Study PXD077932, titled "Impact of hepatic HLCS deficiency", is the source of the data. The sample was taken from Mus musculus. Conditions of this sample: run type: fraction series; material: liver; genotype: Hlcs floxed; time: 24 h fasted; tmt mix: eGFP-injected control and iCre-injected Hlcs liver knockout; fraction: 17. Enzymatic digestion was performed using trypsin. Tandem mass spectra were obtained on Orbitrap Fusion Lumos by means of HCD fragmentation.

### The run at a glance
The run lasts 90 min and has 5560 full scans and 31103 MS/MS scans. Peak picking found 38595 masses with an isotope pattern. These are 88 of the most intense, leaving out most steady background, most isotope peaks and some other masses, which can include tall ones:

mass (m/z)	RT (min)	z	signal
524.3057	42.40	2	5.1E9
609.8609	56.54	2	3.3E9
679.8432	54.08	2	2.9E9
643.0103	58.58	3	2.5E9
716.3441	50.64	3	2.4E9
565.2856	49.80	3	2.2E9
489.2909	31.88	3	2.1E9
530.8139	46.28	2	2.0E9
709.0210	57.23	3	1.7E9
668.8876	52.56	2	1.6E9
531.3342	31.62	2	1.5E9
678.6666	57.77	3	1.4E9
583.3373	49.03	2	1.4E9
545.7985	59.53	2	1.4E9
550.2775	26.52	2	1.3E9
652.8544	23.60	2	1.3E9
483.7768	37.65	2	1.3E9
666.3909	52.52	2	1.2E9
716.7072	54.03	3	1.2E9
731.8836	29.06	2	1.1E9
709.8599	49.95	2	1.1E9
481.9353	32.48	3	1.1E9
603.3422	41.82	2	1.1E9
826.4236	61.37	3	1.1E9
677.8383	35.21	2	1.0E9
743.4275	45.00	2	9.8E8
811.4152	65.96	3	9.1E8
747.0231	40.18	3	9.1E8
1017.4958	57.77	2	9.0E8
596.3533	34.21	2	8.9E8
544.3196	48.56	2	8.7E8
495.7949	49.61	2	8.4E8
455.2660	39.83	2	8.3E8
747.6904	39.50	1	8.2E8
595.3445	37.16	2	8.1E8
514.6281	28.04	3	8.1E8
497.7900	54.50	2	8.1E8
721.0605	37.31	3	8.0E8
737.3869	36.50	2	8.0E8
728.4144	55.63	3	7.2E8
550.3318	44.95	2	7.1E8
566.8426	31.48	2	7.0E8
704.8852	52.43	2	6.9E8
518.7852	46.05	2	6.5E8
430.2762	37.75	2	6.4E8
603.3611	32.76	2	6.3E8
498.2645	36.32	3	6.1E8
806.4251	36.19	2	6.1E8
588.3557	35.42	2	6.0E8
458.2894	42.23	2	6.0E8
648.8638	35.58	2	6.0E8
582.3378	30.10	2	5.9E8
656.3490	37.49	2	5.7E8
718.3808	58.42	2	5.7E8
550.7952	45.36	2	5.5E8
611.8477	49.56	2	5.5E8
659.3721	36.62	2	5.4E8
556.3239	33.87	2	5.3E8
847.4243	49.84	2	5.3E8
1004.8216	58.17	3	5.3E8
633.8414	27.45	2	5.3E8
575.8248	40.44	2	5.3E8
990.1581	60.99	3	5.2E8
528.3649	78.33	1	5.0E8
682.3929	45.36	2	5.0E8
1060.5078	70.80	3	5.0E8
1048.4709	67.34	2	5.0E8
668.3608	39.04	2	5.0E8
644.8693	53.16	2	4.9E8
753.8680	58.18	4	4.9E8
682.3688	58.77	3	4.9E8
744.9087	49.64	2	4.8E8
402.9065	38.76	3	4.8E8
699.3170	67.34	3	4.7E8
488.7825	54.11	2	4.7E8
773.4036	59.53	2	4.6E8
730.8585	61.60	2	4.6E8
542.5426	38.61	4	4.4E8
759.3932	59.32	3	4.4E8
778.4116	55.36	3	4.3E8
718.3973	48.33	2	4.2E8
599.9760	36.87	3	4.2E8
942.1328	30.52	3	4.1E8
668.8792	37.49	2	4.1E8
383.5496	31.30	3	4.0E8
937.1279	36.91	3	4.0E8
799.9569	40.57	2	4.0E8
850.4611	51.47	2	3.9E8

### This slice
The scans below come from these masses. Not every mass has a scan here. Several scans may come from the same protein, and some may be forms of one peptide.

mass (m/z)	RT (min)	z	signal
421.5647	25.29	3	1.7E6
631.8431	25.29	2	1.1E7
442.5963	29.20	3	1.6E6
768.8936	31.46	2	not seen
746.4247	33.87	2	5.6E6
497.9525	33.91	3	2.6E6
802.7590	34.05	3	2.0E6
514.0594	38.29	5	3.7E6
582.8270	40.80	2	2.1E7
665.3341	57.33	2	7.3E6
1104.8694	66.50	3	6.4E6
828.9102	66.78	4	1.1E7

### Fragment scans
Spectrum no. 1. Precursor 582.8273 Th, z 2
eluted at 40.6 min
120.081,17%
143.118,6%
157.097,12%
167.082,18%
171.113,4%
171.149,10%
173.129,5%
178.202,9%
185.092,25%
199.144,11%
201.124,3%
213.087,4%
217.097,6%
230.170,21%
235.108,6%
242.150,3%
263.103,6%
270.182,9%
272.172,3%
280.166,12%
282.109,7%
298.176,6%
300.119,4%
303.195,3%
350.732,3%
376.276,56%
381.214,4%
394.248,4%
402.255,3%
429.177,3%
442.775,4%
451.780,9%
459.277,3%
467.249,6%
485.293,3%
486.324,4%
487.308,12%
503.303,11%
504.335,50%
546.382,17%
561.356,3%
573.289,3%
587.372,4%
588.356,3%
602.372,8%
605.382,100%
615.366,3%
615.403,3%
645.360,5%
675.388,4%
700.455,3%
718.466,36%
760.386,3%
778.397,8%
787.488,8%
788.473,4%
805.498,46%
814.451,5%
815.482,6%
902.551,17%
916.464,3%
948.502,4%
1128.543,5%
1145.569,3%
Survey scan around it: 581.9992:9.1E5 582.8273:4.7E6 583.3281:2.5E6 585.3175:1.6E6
Candidate sequences:
#1 FDPSLTQK(tmt) - very high, 99%
Labelled peaks:
120.081,17% [immonium F]
143.118,6% [none]
157.097,12% [internal-PS-CO]
167.082,18% [internal-PS-H2O]
171.113,4% [none]
171.149,10% [none]
173.129,5% [internal-SL-CO]
178.202,9% [none]
185.092,25% [internal-PS]
199.144,11% [none]
201.124,3% [internal-SL]
213.087,4% [internal-DP]
217.097,6% [none]
230.170,21% [whole tag]
235.108,6% [a2]
242.150,3% [none]
263.103,6% [b2]
270.182,9% [none]
272.172,3% [none]
280.166,12% [internal-PSL-H2O]
282.109,7% [internal-DPS-H2O]
298.176,6% [internal-PSL]
300.119,4% [internal-DPS]
303.195,3% [none]
350.732,3% [y4-H2O²⁺]
376.276,56% [y1]
381.214,4% [none]
394.248,4% [y5-H2O²⁺]
402.255,3% [none]
429.177,3% [b4-H2O]
442.775,4% [y6-H2O²⁺]
451.780,9% [y6²⁺]
459.277,3% [none]
467.249,6% [none]
485.293,3% [none]
486.324,4% [y2-H2O]
487.308,12% [y2-NH3]
503.303,11% [none]
504.335,50% [y2]
546.382,17% [none]
561.356,3% [none]
573.289,3% [none]
587.372,4% [y3-H2O]
588.356,3% [y3-NH3]
602.372,8% [none]
605.382,100% [y3]
615.366,3% [none]
615.403,3% [none]
645.360,5% [none]
675.388,4% [none]
700.455,3% [y4-H2O]
718.466,36% [y4]
760.386,3% [none]
778.397,8% [none]
787.488,8% [y5-H2O]
788.473,4% [y5-NH3]
805.498,46% [y5]
814.451,5% [none]
815.482,6% [none]
902.551,17% [y6]
916.464,3% [none]
948.502,4% [none]
1128.543,5% [none]
1145.569,3% [none]

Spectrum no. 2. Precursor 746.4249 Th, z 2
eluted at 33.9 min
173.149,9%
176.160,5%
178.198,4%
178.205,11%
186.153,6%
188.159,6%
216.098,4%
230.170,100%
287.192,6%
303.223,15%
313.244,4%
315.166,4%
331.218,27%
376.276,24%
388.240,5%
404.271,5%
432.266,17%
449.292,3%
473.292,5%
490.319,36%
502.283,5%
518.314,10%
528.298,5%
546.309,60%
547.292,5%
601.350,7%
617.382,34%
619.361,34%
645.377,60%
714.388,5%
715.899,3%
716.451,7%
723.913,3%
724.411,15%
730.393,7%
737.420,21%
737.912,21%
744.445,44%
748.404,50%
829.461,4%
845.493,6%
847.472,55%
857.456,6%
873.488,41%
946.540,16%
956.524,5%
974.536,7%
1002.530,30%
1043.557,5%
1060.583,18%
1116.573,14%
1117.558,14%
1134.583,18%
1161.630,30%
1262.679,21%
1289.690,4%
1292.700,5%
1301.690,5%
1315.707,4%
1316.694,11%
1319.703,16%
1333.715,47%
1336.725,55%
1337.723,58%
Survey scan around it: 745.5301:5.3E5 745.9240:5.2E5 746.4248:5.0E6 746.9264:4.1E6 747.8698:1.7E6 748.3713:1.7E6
Candidate sequences:
#1 (tmt)-TTNVVEENK(tmt) - very high, 99%
Labelled peaks:
173.149,9% [none]
176.160,5% [none]
178.198,4% [none]
178.205,11% [none]
186.153,6% [none]
188.159,6% [none]
216.098,4% [internal-TN]
230.170,100% [whole tag]
287.192,6% [none]
303.223,15% [a1]
313.244,4% [none]
315.166,4% [internal-TNV]
331.218,27% [b1]
376.276,24% [y1]
388.240,5% [none]
404.271,5% [a2]
432.266,17% [b2]
449.292,3% [none]
473.292,5% [y2-NH3]
490.319,36% [y2]
502.283,5% [none]
518.314,10% [a3]
528.298,5% [b3-H2O]
546.309,60% [b3]
547.292,5% [none]
601.350,7% [y3-H2O]
617.382,34% [a4]
619.361,34% [y3]
645.377,60% [b4]
714.388,5% [none]
715.899,3% [none]
716.451,7% [a5]
723.913,3% [none]
724.411,15% [none]
730.393,7% [y4-H2O]
737.420,21% [parent-H2O²⁺]
737.912,21% [parent-NH3²⁺]
744.445,44% [b5]
748.404,50% [y4]
829.461,4% [y5-H2O]
845.493,6% [a6]
847.472,55% [y5]
857.456,6% [none]
873.488,41% [b6]
946.540,16% [y6]
956.524,5% [none]
974.536,7% [a7]
1002.530,30% [b7]
1043.557,5% [y7-NH3]
1060.583,18% [y7]
1116.573,14% [b8]
1117.558,14% [none]
1134.583,18% [none]
1161.630,30% [y8]
1262.679,21% [none]
1289.690,4% [none]
1292.700,5% [none]
1301.690,5% [none]
1315.707,4% [none]
1316.694,11% [none]
1319.703,16% [none]
1333.715,47% [none]
1336.725,55% [none]
1337.723,58% [none]

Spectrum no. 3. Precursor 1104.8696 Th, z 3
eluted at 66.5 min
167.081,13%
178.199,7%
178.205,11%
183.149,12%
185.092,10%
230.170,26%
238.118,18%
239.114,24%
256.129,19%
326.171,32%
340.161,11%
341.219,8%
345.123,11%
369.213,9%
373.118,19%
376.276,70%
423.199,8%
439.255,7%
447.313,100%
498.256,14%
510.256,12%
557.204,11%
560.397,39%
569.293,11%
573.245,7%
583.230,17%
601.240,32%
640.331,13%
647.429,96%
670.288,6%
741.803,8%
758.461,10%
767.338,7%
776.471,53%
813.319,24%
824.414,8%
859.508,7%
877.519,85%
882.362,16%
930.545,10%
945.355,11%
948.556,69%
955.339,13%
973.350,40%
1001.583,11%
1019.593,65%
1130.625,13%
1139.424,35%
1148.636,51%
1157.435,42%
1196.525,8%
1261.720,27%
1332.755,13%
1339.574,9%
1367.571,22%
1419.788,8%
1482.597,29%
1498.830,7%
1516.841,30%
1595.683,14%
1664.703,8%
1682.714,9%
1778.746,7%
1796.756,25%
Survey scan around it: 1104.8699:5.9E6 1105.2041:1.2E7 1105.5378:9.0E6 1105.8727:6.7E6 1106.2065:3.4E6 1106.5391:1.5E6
Candidate sequences:
#1 THTTC(cam)PDC(cam)PSPIDLSNPSALEAATESLAK(tmt) - very high, 99%
Labelled peaks:
167.081,13% [internal-PS-H2O]
178.199,7% [none]
178.205,11% [none]
183.149,12% [none]
185.092,10% [internal-PS]
230.170,26% [whole tag]
238.118,18% [internal-PSA-H2O]
239.114,24% [b2]
256.129,19% [internal-PSA]
326.171,32% [internal-PID]
340.161,11% [b3]
341.219,8% [none]
345.123,11% [internal-C(cam)PS]
369.213,9% [internal-PSAL]
373.118,19% [internal-C(cam)PD]
376.276,70% [y1]
423.199,8% [b4-H2O]
439.255,7% [internal-PIDL]
447.313,100% [y2]
498.256,14% [internal-PSALE]
510.256,12% [internal-PSPID]
557.204,11% [internal-PDC(cam)PS]
560.397,39% [y3]
569.293,11% [internal-PSALEA]
573.245,7% [a5]
583.230,17% [b5-H2O]
601.240,32% [b5]
640.331,13% [internal-PIDLSN]
647.429,96% [y4]
670.288,6% [none]
741.803,8% [b13²⁺]
758.461,10% [y5-H2O]
767.338,7% [none]
776.471,53% [y5]
813.319,24% [b7]
824.414,8% [none]
859.508,7% [y6-H2O]
877.519,85% [y6]
882.362,16% [none]
930.545,10% [y7-H2O]
945.355,11% [a8]
948.556,69% [y7]
955.339,13% [b8-H2O]
973.350,40% [b8]
1001.583,11% [y8-H2O]
1019.593,65% [y8]
1130.625,13% [y9-H2O]
1139.424,35% [b10-H2O]
1148.636,51% [y9]
1157.435,42% [b10]
1196.525,8% [none]
1261.720,27% [y10]
1332.755,13% [y11]
1339.574,9% [a12]
1367.571,22% [b12]
1419.788,8% [y12]
1482.597,29% [b13]
1498.830,7% [y13-H2O]
1516.841,30% [y13]
1595.683,14% [b14]
1664.703,8% [b15-H2O]
1682.714,9% [b15]
1778.746,7% [b16-H2O]
1796.756,25% [b16]

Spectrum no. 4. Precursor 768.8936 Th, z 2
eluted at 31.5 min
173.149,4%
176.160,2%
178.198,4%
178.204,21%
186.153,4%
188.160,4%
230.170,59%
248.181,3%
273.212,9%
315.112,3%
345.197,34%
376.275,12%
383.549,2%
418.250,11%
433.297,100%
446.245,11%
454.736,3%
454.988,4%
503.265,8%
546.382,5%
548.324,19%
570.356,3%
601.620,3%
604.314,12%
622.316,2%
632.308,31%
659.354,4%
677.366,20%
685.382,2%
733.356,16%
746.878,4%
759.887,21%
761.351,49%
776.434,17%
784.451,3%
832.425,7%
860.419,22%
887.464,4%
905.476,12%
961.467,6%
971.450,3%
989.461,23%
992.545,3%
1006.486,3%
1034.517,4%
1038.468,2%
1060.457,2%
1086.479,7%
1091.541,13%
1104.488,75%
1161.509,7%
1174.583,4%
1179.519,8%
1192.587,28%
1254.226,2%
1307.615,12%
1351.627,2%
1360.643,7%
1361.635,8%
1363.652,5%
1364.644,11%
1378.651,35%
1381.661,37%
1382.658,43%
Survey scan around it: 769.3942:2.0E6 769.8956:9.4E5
Candidate sequences:
#1 (tmt)-DTGEEVEDGK(tmt) - very high, 99%
Labelled peaks:
173.149,4% [none]
176.160,2% [none]
178.198,4% [none]
178.204,21% [none]
186.153,4% [none]
188.160,4% [none]
230.170,59% [whole tag]
248.181,3% [none]
273.212,9% [none]
315.112,3% [none]
345.197,34% [b1]
376.275,12% [y1]
383.549,2% [none]
418.250,11% [a2]
433.297,100% [y2]
446.245,11% [b2]
454.736,3% [none]
454.988,4% [none]
503.265,8% [b3]
546.382,5% [none]
548.324,19% [y3]
570.356,3% [none]
601.620,3% [none]
604.314,12% [a4]
622.316,2% [none]
632.308,31% [b4]
659.354,4% [y4-H2O]
677.366,20% [y4]
685.382,2% [none]
733.356,16% [a5]
746.878,4% [none]
759.887,21% [parent-H2O²⁺]
761.351,49% [b5]
776.434,17% [y5]
784.451,3% [none]
832.425,7% [a6]
860.419,22% [b6]
887.464,4% [y6-H2O]
905.476,12% [y6]
961.467,6% [a7]
971.450,3% [b7-H2O]
989.461,23% [b7]
992.545,3% [none]
1006.486,3% [none]
1034.517,4% [y7]
1038.468,2% [none]
1060.457,2% [none]
1086.479,7% [b8-H2O]
1091.541,13% [y8]
1104.488,75% [b8]
1161.509,7% [b9]
1174.583,4% [y9-H2O]
1179.519,8% [none]
1192.587,28% [y9]
1254.226,2% [none]
1307.615,12% [none]
1351.627,2% [none]
1360.643,7% [none]
1361.635,8% [none]
1363.652,5% [none]
1364.644,11% [none]
1378.651,35% [none]
1381.661,37% [none]
1382.658,43% [none]

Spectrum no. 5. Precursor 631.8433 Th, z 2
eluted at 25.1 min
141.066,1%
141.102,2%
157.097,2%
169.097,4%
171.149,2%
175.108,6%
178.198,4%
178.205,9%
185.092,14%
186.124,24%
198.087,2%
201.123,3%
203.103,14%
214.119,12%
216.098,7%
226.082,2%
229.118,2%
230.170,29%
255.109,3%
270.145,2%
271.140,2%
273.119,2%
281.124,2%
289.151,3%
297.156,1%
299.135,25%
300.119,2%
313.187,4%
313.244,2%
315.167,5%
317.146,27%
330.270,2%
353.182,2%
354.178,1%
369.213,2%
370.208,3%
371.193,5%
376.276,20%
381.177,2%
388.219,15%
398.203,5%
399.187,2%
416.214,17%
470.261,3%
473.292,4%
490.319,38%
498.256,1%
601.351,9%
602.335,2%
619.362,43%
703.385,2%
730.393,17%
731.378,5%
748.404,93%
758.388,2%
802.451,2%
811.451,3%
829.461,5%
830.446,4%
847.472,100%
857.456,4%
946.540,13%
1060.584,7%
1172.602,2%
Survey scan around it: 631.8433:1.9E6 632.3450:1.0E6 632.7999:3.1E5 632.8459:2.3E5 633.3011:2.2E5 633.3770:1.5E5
Compared with scan 2, this peptide measures about 229.16 Da lighter. The peaks in common include that scan's y1, y2, y3, y4, y5, y6 and y7. Shifted by that mass: scan 2's b2 to 203.103, b3 to 317.146, b4 to 416.214.
Candidate sequences:
#1 TTNVVEENK(tmt) - very high, 99%
Labelled peaks:
141.066,1% [none]
141.102,2% [none]
157.097,2% [none]
169.097,4% [none]
171.149,2% [none]
175.108,6% [a2]
178.198,4% [none]
178.205,9% [none]
185.092,14% [b2-H2O]
186.124,24% [internal-NV-CO]
198.087,2% [internal-TN-H2O]
201.123,3% [internal-VE-CO]
203.103,14% [b2]
214.119,12% [internal-NV]
216.098,7% [internal-TN]
226.082,2% [none]
229.118,2% [internal-VE]
230.170,29% [whole tag]
255.109,3% [none]
270.145,2% [none]
271.140,2% [none]
273.119,2% [none]
281.124,2% [none]
289.151,3% [a3]
297.156,1% [internal-TNV-H2O]
299.135,25% [b3-H2O]
300.119,2% [b3-NH3]
313.187,4% [internal-NVV]
313.244,2% [none]
315.167,5% [internal-TNV]
317.146,27% [b3]
330.270,2% [none]
353.182,2% [none]
354.178,1% [none]
369.213,2% [none]
370.208,3% [none]
371.193,5% [none]
376.276,20% [y1]
381.177,2% [none]
388.219,15% [a4]
398.203,5% [b4-H2O]
399.187,2% [b4-NH3]
416.214,17% [b4]
470.261,3% [none]
473.292,4% [y2-NH3]
490.319,38% [y2]
498.256,1% [b5-NH3]
601.351,9% [y3-H2O]
602.335,2% [y3-NH3]
619.362,43% [y3]
703.385,2% [none]
730.393,17% [y4-H2O]
731.378,5% [y4-NH3]
748.404,93% [y4]
758.388,2% [none]
802.451,2% [none]
811.451,3% [none]
829.461,5% [y5-H2O]
830.446,4% [y5-NH3]
847.472,100% [y5]
857.456,4% [none]
946.540,13% [y6]
1060.584,7% [y7]
1172.602,2% [none]

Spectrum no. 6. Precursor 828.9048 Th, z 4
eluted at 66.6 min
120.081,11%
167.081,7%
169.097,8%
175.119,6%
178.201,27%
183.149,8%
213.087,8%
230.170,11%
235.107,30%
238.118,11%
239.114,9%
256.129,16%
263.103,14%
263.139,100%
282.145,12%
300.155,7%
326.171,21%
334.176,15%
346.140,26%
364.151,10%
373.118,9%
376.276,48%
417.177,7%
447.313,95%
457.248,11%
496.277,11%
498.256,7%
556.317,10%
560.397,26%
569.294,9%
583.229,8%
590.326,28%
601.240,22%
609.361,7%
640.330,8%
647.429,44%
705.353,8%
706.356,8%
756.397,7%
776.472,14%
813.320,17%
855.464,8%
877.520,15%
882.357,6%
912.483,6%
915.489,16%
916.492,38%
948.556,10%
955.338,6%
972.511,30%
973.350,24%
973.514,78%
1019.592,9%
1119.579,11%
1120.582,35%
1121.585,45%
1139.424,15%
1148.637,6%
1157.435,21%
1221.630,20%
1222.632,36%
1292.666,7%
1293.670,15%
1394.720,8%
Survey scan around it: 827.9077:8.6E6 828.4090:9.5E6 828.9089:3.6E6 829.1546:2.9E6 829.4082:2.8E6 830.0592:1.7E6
Same neutral mass as scan 3, in a different charge state and at about the same time. The peaks in common include scan 3's y2, y3, y4, y5, y6, y7, y8 and y9.
Candidate sequences:
#1 THTTC(cam)PDC(cam)PSPIDLSNPSALEAATESLAK(tmt) - very high, 99%
Labelled peaks:
120.081,11% [none]
167.081,7% [none]
169.097,8% [none]
175.119,6% [none]
178.201,27% [none]
183.149,8% [none]
213.087,8% [none]
230.170,11% [whole tag]
235.107,30% [none]
238.118,11% [internal-PSA-H2O]
239.114,9% [b2]
256.129,16% [internal-PSA]
263.103,14% [none]
263.139,100% [none]
282.145,12% [internal-PSP]
300.155,7% [none]
326.171,21% [internal-PID]
334.176,15% [none]
346.140,26% [none]
364.151,10% [none]
373.118,9% [internal-C(cam)PD]
376.276,48% [y1]
417.177,7% [none]
447.313,95% [y2]
457.248,11% [none]
496.277,11% [none]
498.256,7% [internal-PSALE]
556.317,10% [none]
560.397,26% [y3]
569.294,9% [internal-PSALEA]
583.229,8% [b5-H2O]
590.326,28% [none]
601.240,22% [b5]
609.361,7% [none]
640.330,8% [internal-PIDLSN]
647.429,44% [y4]
705.353,8% [none]
706.356,8% [none]
756.397,7% [none]
776.472,14% [y5]
813.320,17% [b7]
855.464,8% [none]
877.520,15% [y6]
882.357,6% [none]
912.483,6% [none]
915.489,16% [none]
916.492,38% [none]
948.556,10% [y7]
955.338,6% [b8-H2O]
972.511,30% [none]
973.350,24% [b8]
973.514,78% [y17²⁺]
1019.592,9% [y8]
1119.579,11% [none]
1120.582,35% [none]
1121.585,45% [none]
1139.424,15% [b10-H2O]
1148.637,6% [y9]
1157.435,21% [b10]
1221.630,20% [none]
1222.632,36% [none]
1292.666,7% [none]
1293.670,15% [none]
1394.720,8% [none]

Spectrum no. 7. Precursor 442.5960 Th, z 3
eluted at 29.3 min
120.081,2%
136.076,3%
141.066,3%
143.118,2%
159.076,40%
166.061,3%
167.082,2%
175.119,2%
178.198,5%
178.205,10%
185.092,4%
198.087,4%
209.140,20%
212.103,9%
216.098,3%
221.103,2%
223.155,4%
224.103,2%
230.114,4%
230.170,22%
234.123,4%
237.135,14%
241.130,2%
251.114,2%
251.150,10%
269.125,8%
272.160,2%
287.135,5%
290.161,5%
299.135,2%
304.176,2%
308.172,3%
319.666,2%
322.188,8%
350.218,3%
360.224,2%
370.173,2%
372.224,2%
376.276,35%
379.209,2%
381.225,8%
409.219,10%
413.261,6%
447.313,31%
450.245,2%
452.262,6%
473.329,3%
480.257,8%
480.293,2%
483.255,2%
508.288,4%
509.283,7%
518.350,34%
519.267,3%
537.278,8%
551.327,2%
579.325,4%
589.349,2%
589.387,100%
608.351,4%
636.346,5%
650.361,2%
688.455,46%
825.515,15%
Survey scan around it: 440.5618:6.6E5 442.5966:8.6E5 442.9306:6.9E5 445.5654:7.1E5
Candidate sequences:
#1 TGASALHVAAAK(tmt) - very high, 99%
Labelled peaks:
120.081,2% [none]
136.076,3% [none]
141.066,3% [b2-H2O]
143.118,2% [none]
159.076,40% [b2]
166.061,3% [none]
167.082,2% [none]
175.119,2% [none]
178.198,5% [none]
178.205,10% [none]
185.092,4% [none]
198.087,4% [internal-GAS-H2O]
209.140,20% [internal-HV-CO]
212.103,9% [b3-H2O]
216.098,3% [internal-GAS]
221.103,2% [none]
223.155,4% [internal-LH-CO]
224.103,2% [none]
230.114,4% [b3]
230.170,22% [whole tag]
234.123,4% [none]
237.135,14% [internal-HV]
241.130,2% [none]
251.114,2% [none]
251.150,10% [internal-LH]
269.125,8% [none]
272.160,2% [internal-SAL]
287.135,5% [internal-GASA]
290.161,5% [none]
299.135,2% [b4-H2O]
304.176,2% [none]
308.172,3% [internal-HVA]
319.666,2% [b7²⁺]
322.188,8% [internal-ALH]
350.218,3% [internal-LHV]
360.224,2% [none]
370.173,2% [b5-H2O]
372.224,2% [none]
376.276,35% [y1]
379.209,2% [internal-HVAA]
381.225,8% [none]
409.219,10% [internal-SALH]
413.261,6% [y6²⁺]
447.313,31% [y2]
450.245,2% [none]
452.262,6% [none]
473.329,3% [none]
480.257,8% [none]
480.293,2% [none]
483.255,2% [b6-H2O]
508.288,4% [none]
509.283,7% [none]
518.350,34% [y3]
519.267,3% [none]
537.278,8% [none]
551.327,2% [none]
579.325,4% [none]
589.349,2% [none]
589.387,100% [y4]
608.351,4% [none]
636.346,5% [none]
650.361,2% [none]
688.455,46% [y5]
825.515,15% [y6]

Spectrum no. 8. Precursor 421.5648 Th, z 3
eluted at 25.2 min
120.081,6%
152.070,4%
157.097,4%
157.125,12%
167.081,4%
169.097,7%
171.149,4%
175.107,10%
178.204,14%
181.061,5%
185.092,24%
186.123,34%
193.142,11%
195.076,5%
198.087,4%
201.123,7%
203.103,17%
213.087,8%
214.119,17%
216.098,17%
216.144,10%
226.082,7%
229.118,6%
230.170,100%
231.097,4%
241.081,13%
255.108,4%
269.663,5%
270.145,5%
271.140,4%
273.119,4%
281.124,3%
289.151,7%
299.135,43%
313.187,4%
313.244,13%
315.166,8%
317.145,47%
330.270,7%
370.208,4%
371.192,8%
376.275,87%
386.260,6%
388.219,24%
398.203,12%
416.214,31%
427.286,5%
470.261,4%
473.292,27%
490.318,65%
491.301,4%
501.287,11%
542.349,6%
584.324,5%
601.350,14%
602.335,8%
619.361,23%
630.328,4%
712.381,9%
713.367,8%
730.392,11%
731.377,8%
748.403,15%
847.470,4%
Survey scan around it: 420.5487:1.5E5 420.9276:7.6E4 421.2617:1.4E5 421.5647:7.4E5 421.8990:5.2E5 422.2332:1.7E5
The same neutral mass as scan 5, at another charge and at about the same time. Shared peaks include scan 5's b2, b3, b4, y1, y2, y3, y4 and y5.
Candidate sequences:
#1 TTNVVEENK(tmt) - very high, 99%
Labelled peaks:
120.081,6% [none]
152.070,4% [none]
157.097,4% [none]
157.125,12% [none]
167.081,4% [none]
169.097,7% [none]
171.149,4% [none]
175.107,10% [a2]
178.204,14% [none]
181.061,5% [none]
185.092,24% [b2-H2O]
186.123,34% [internal-NV-CO]
193.142,11% [none]
195.076,5% [none]
198.087,4% [internal-TN-H2O]
201.123,7% [internal-VE-CO]
203.103,17% [b2]
213.087,8% [none]
214.119,17% [internal-NV]
216.098,17% [internal-TN]
216.144,10% [none]
226.082,7% [none]
229.118,6% [internal-VE]
230.170,100% [whole tag]
231.097,4% [none]
241.081,13% [none]
255.108,4% [none]
269.663,5% [none]
270.145,5% [none]
271.140,4% [none]
273.119,4% [none]
281.124,3% [none]
289.151,7% [a3]
299.135,43% [b3-H2O]
313.187,4% [internal-NVV]
313.244,13% [none]
315.166,8% [internal-TNV]
317.145,47% [b3]
330.270,7% [none]
370.208,4% [none]
371.192,8% [none]
376.275,87% [y1]
386.260,6% [none]
388.219,24% [a4]
398.203,12% [b4-H2O]
416.214,31% [b4]
427.286,5% [none]
470.261,4% [none]
473.292,27% [y2-NH3]
490.318,65% [y2]
491.301,4% [none]
501.287,11% [none]
542.349,6% [none]
584.324,5% [none]
601.350,14% [y3-H2O]
602.335,8% [y3-NH3]
619.361,23% [y3]
630.328,4% [none]
712.381,9% [none]
713.367,8% [none]
730.392,11% [y4-H2O]
731.377,8% [y4-NH3]
748.403,15% [y4]
847.470,4% [y5]

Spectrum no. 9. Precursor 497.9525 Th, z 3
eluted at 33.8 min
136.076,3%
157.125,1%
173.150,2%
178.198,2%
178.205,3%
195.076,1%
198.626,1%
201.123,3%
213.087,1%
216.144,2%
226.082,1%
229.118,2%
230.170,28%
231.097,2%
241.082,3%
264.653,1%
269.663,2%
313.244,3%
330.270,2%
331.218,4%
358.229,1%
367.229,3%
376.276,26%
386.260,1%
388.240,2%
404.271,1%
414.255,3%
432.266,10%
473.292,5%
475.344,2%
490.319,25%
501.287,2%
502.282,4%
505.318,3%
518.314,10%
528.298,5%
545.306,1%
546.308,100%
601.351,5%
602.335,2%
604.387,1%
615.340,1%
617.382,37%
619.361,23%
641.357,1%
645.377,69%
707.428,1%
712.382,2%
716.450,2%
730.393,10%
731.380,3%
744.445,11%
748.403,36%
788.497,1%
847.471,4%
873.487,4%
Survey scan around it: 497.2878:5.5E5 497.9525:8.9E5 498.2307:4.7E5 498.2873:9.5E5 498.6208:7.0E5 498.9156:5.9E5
Same neutral mass as scan 2, at another charge and at about the same time. The peaks in common include that scan's b4, b5, b6, y1, y2, y3, y4 and y5.
Candidate sequences:
#1 (tmt)-TTNVVEENK(tmt) - very high, 99%
Labelled peaks:
136.076,3% [none]
157.125,1% [none]
173.150,2% [none]
178.198,2% [none]
178.205,3% [none]
195.076,1% [none]
198.626,1% [none]
201.123,3% [internal-VE-CO]
213.087,1% [none]
216.144,2% [none]
226.082,1% [none]
229.118,2% [internal-VE]
230.170,28% [whole tag]
231.097,2% [none]
241.082,3% [none]
264.653,1% [none]
269.663,2% [none]
313.244,3% [none]
330.270,2% [none]
331.218,4% [b1]
358.229,1% [none]
367.229,3% [none]
376.276,26% [y1]
386.260,1% [none]
388.240,2% [none]
404.271,1% [a2]
414.255,3% [b2-H2O]
432.266,10% [b2]
473.292,5% [y2-NH3]
475.344,2% [none]
490.319,25% [y2]
501.287,2% [none]
502.282,4% [none]
505.318,3% [none]
518.314,10% [a3]
528.298,5% [b3-H2O]
545.306,1% [none]
546.308,100% [b3]
601.351,5% [y3-H2O]
602.335,2% [y3-NH3]
604.387,1% [none]
615.340,1% [none]
617.382,37% [a4]
619.361,23% [y3]
641.357,1% [none]
645.377,69% [b4]
707.428,1% [none]
712.382,2% [none]
716.450,2% [a5]
730.393,10% [y4-H2O]
731.380,3% [y4-NH3]
744.445,11% [b5]
748.403,36% [y4]
788.497,1% [none]
847.471,4% [y5]
873.487,4% [b6]

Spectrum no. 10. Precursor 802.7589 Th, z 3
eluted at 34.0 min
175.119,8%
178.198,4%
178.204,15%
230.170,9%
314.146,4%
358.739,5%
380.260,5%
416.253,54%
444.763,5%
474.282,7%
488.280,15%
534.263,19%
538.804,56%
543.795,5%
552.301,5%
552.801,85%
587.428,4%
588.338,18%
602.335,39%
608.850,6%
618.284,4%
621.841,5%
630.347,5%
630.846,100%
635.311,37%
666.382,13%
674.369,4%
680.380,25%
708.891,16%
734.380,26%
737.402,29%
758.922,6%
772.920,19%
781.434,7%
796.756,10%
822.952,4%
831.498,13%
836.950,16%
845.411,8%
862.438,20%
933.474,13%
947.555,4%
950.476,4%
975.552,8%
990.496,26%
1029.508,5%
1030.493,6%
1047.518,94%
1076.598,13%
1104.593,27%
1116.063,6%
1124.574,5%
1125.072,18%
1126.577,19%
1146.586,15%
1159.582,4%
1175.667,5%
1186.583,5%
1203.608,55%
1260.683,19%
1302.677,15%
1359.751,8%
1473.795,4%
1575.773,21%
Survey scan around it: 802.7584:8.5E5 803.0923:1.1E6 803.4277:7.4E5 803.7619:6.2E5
Candidate sequences:
#1 (tmt)-K(tmt)EDGSEVGVGGAQVTGSNTR - very high, 99%
Labelled peaks:
175.119,8% [y1]
178.198,4% [none]
178.204,15% [none]
230.170,9% [whole tag]
314.146,4% [internal-GGAQ]
358.739,5% [b2²⁺]
380.260,5% [none]
416.253,54% [b3²⁺]
444.763,5% [b4²⁺]
474.282,7% [none]
488.280,15% [b5²⁺]
534.263,19% [y5]
538.804,56% [none]
543.795,5% [b6-H2O²⁺]
552.301,5% [none]
552.801,85% [b6²⁺]
587.428,4% [b1]
588.338,18% [none]
602.335,39% [b7²⁺]
608.850,6% [none]
618.284,4% [y6-NH3]
621.841,5% [b8-H2O²⁺]
630.347,5% [none]
630.846,100% [b8²⁺]
635.311,37% [y6]
666.382,13% [none]
674.369,4% [none]
680.380,25% [b9²⁺]
708.891,16% [b10²⁺]
734.380,26% [y7]
737.402,29% [b11²⁺]
758.922,6% [none]
772.920,19% [b12²⁺]
781.434,7% [none]
796.756,10% [parent-H2O³⁺]
822.952,4% [none]
831.498,13% [b3]
836.950,16% [b13²⁺]
845.411,8% [y8-NH3]
862.438,20% [y8]
933.474,13% [y9]
947.555,4% [a5]
950.476,4% [none]
975.552,8% [b5]
990.496,26% [y10]
1029.508,5% [y11-H2O]
1030.493,6% [y11-NH3]
1047.518,94% [y11]
1076.598,13% [a6]
1104.593,27% [b6]
1116.063,6% [none]
1124.574,5% [none]
1125.072,18% [none]
1126.577,19% [none]
1146.586,15% [y12]
1159.582,4% [none]
1175.667,5% [none]
1186.583,5% [y13-NH3]
1203.608,55% [y13]
1260.683,19% [b8]
1302.677,15% [y14]
1359.751,8% [b9]
1473.795,4% [b11]
1575.773,21% [y17]

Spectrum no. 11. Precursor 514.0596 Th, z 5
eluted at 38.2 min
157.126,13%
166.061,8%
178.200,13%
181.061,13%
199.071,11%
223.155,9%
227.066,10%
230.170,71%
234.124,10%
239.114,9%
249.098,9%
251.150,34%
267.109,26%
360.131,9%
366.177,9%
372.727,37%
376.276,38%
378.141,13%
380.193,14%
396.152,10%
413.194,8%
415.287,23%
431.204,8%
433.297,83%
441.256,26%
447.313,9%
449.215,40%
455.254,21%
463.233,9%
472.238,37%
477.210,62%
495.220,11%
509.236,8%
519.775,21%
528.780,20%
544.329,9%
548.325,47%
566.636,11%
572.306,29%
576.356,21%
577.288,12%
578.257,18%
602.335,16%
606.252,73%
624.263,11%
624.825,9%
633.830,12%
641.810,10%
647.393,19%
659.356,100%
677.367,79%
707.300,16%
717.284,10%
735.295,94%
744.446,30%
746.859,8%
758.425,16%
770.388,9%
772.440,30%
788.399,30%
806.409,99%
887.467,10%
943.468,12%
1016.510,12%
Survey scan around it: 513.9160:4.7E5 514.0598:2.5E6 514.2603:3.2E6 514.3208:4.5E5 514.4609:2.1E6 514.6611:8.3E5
Candidate sequences:
#1 EDLHEEVGK(tmt)EDLHEEDGK(tmt) - very high, 99%
Labelled peaks:
157.126,13% [none]
166.061,8% [none]
178.200,13% [none]
181.061,13% [none]
199.071,11% [none]
223.155,9% [internal-LH-CO]
227.066,10% [b2-H2O]
230.170,71% [whole tag]
234.124,10% [none]
239.114,9% [internal-HE-CO]
249.098,9% [internal-HE-H2O]
251.150,34% [internal-LH]
267.109,26% [internal-HE]
360.131,9% [none]
366.177,9% [internal-DLH]
372.727,37% [none]
376.276,38% [y1]
378.141,13% [internal-HEE-H2O]
380.193,14% [internal-LHE]
396.152,10% [internal-HEE]
413.194,8% [none]
415.287,23% [y2-H2O]
431.204,8% [none]
433.297,83% [y2]
441.256,26% [none]
447.313,9% [none]
449.215,40% [none]
455.254,21% [none]
463.233,9% [y6-H2O²⁺]
472.238,37% [y6²⁺]
477.210,62% [b4-H2O]
495.220,11% [b4]
509.236,8% [internal-LHEE]
519.775,21% [y7-H2O²⁺]
528.780,20% [y7²⁺]
544.329,9% [internal-GK(tmt)E]
548.325,47% [y3]
566.636,11% [none]
572.306,29% [y11³⁺]
576.356,21% [none]
577.288,12% [y8-H2O²⁺]
578.257,18% [none]
602.335,16% [internal-K(tmt)ED]
606.252,73% [b5-H2O]
624.263,11% [b5]
624.825,9% [b9-H2O²⁺]
633.830,12% [b9²⁺]
641.810,10% [y9-H2O²⁺]
647.393,19% [none]
659.356,100% [y4-H2O]
677.367,79% [y4]
707.300,16% [none]
717.284,10% [none]
735.295,94% [b6-H2O]
744.446,30% [none]
746.859,8% [b11-H2O²⁺]
758.425,16% [none]
770.388,9% [none]
772.440,30% [none]
788.399,30% [y5-H2O]
806.409,99% [y5]
887.467,10% [none]
943.468,12% [y6]
1016.510,12% [none]

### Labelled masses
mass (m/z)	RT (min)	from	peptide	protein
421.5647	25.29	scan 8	TTNVVEENK(tmt)	Hmgn5
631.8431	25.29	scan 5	TTNVVEENK(tmt)	Hmgn5
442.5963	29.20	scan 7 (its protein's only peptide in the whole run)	TGASALHVAAAK(tmt)	Ppp1r12c (rests on one peptide)
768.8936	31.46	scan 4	(tmt)-DTGEEVEDGK(tmt)	Hmgn5
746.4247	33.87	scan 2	(tmt)-TTNVVEENK(tmt)	Hmgn5
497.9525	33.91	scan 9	(tmt)-TTNVVEENK(tmt)	Hmgn5
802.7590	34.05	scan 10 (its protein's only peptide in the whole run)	(tmt)-K(tmt)EDGSEVGVGGAQVTGSNTR	Cul3 (rests on one peptide)
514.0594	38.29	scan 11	EDLHEEVGK(tmt)EDLHEEDGK(tmt)	Hmgn5
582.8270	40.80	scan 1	FDPSLTQK(tmt)	Serpinf2
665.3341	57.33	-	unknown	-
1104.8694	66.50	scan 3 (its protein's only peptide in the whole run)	THTTC(cam)PDC(cam)PSPIDLSNPSALEAATESLAK(tmt)	Fetub (rests on one peptide)
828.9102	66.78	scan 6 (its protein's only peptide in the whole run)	THTTC(cam)PDC(cam)PSPIDLSNPSALEAATESLAK(tmt)	Fetub (rests on one peptide)

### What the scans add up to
- Scans 2, 4, 5, 8, 9 and 11: 3 peptides of High mobility group nucleosome-binding domain-containing protein 5 (Hmgn5, Q9JL35). These scans cover residues 45-53, 143-152 and 246-263 of its 406 residues.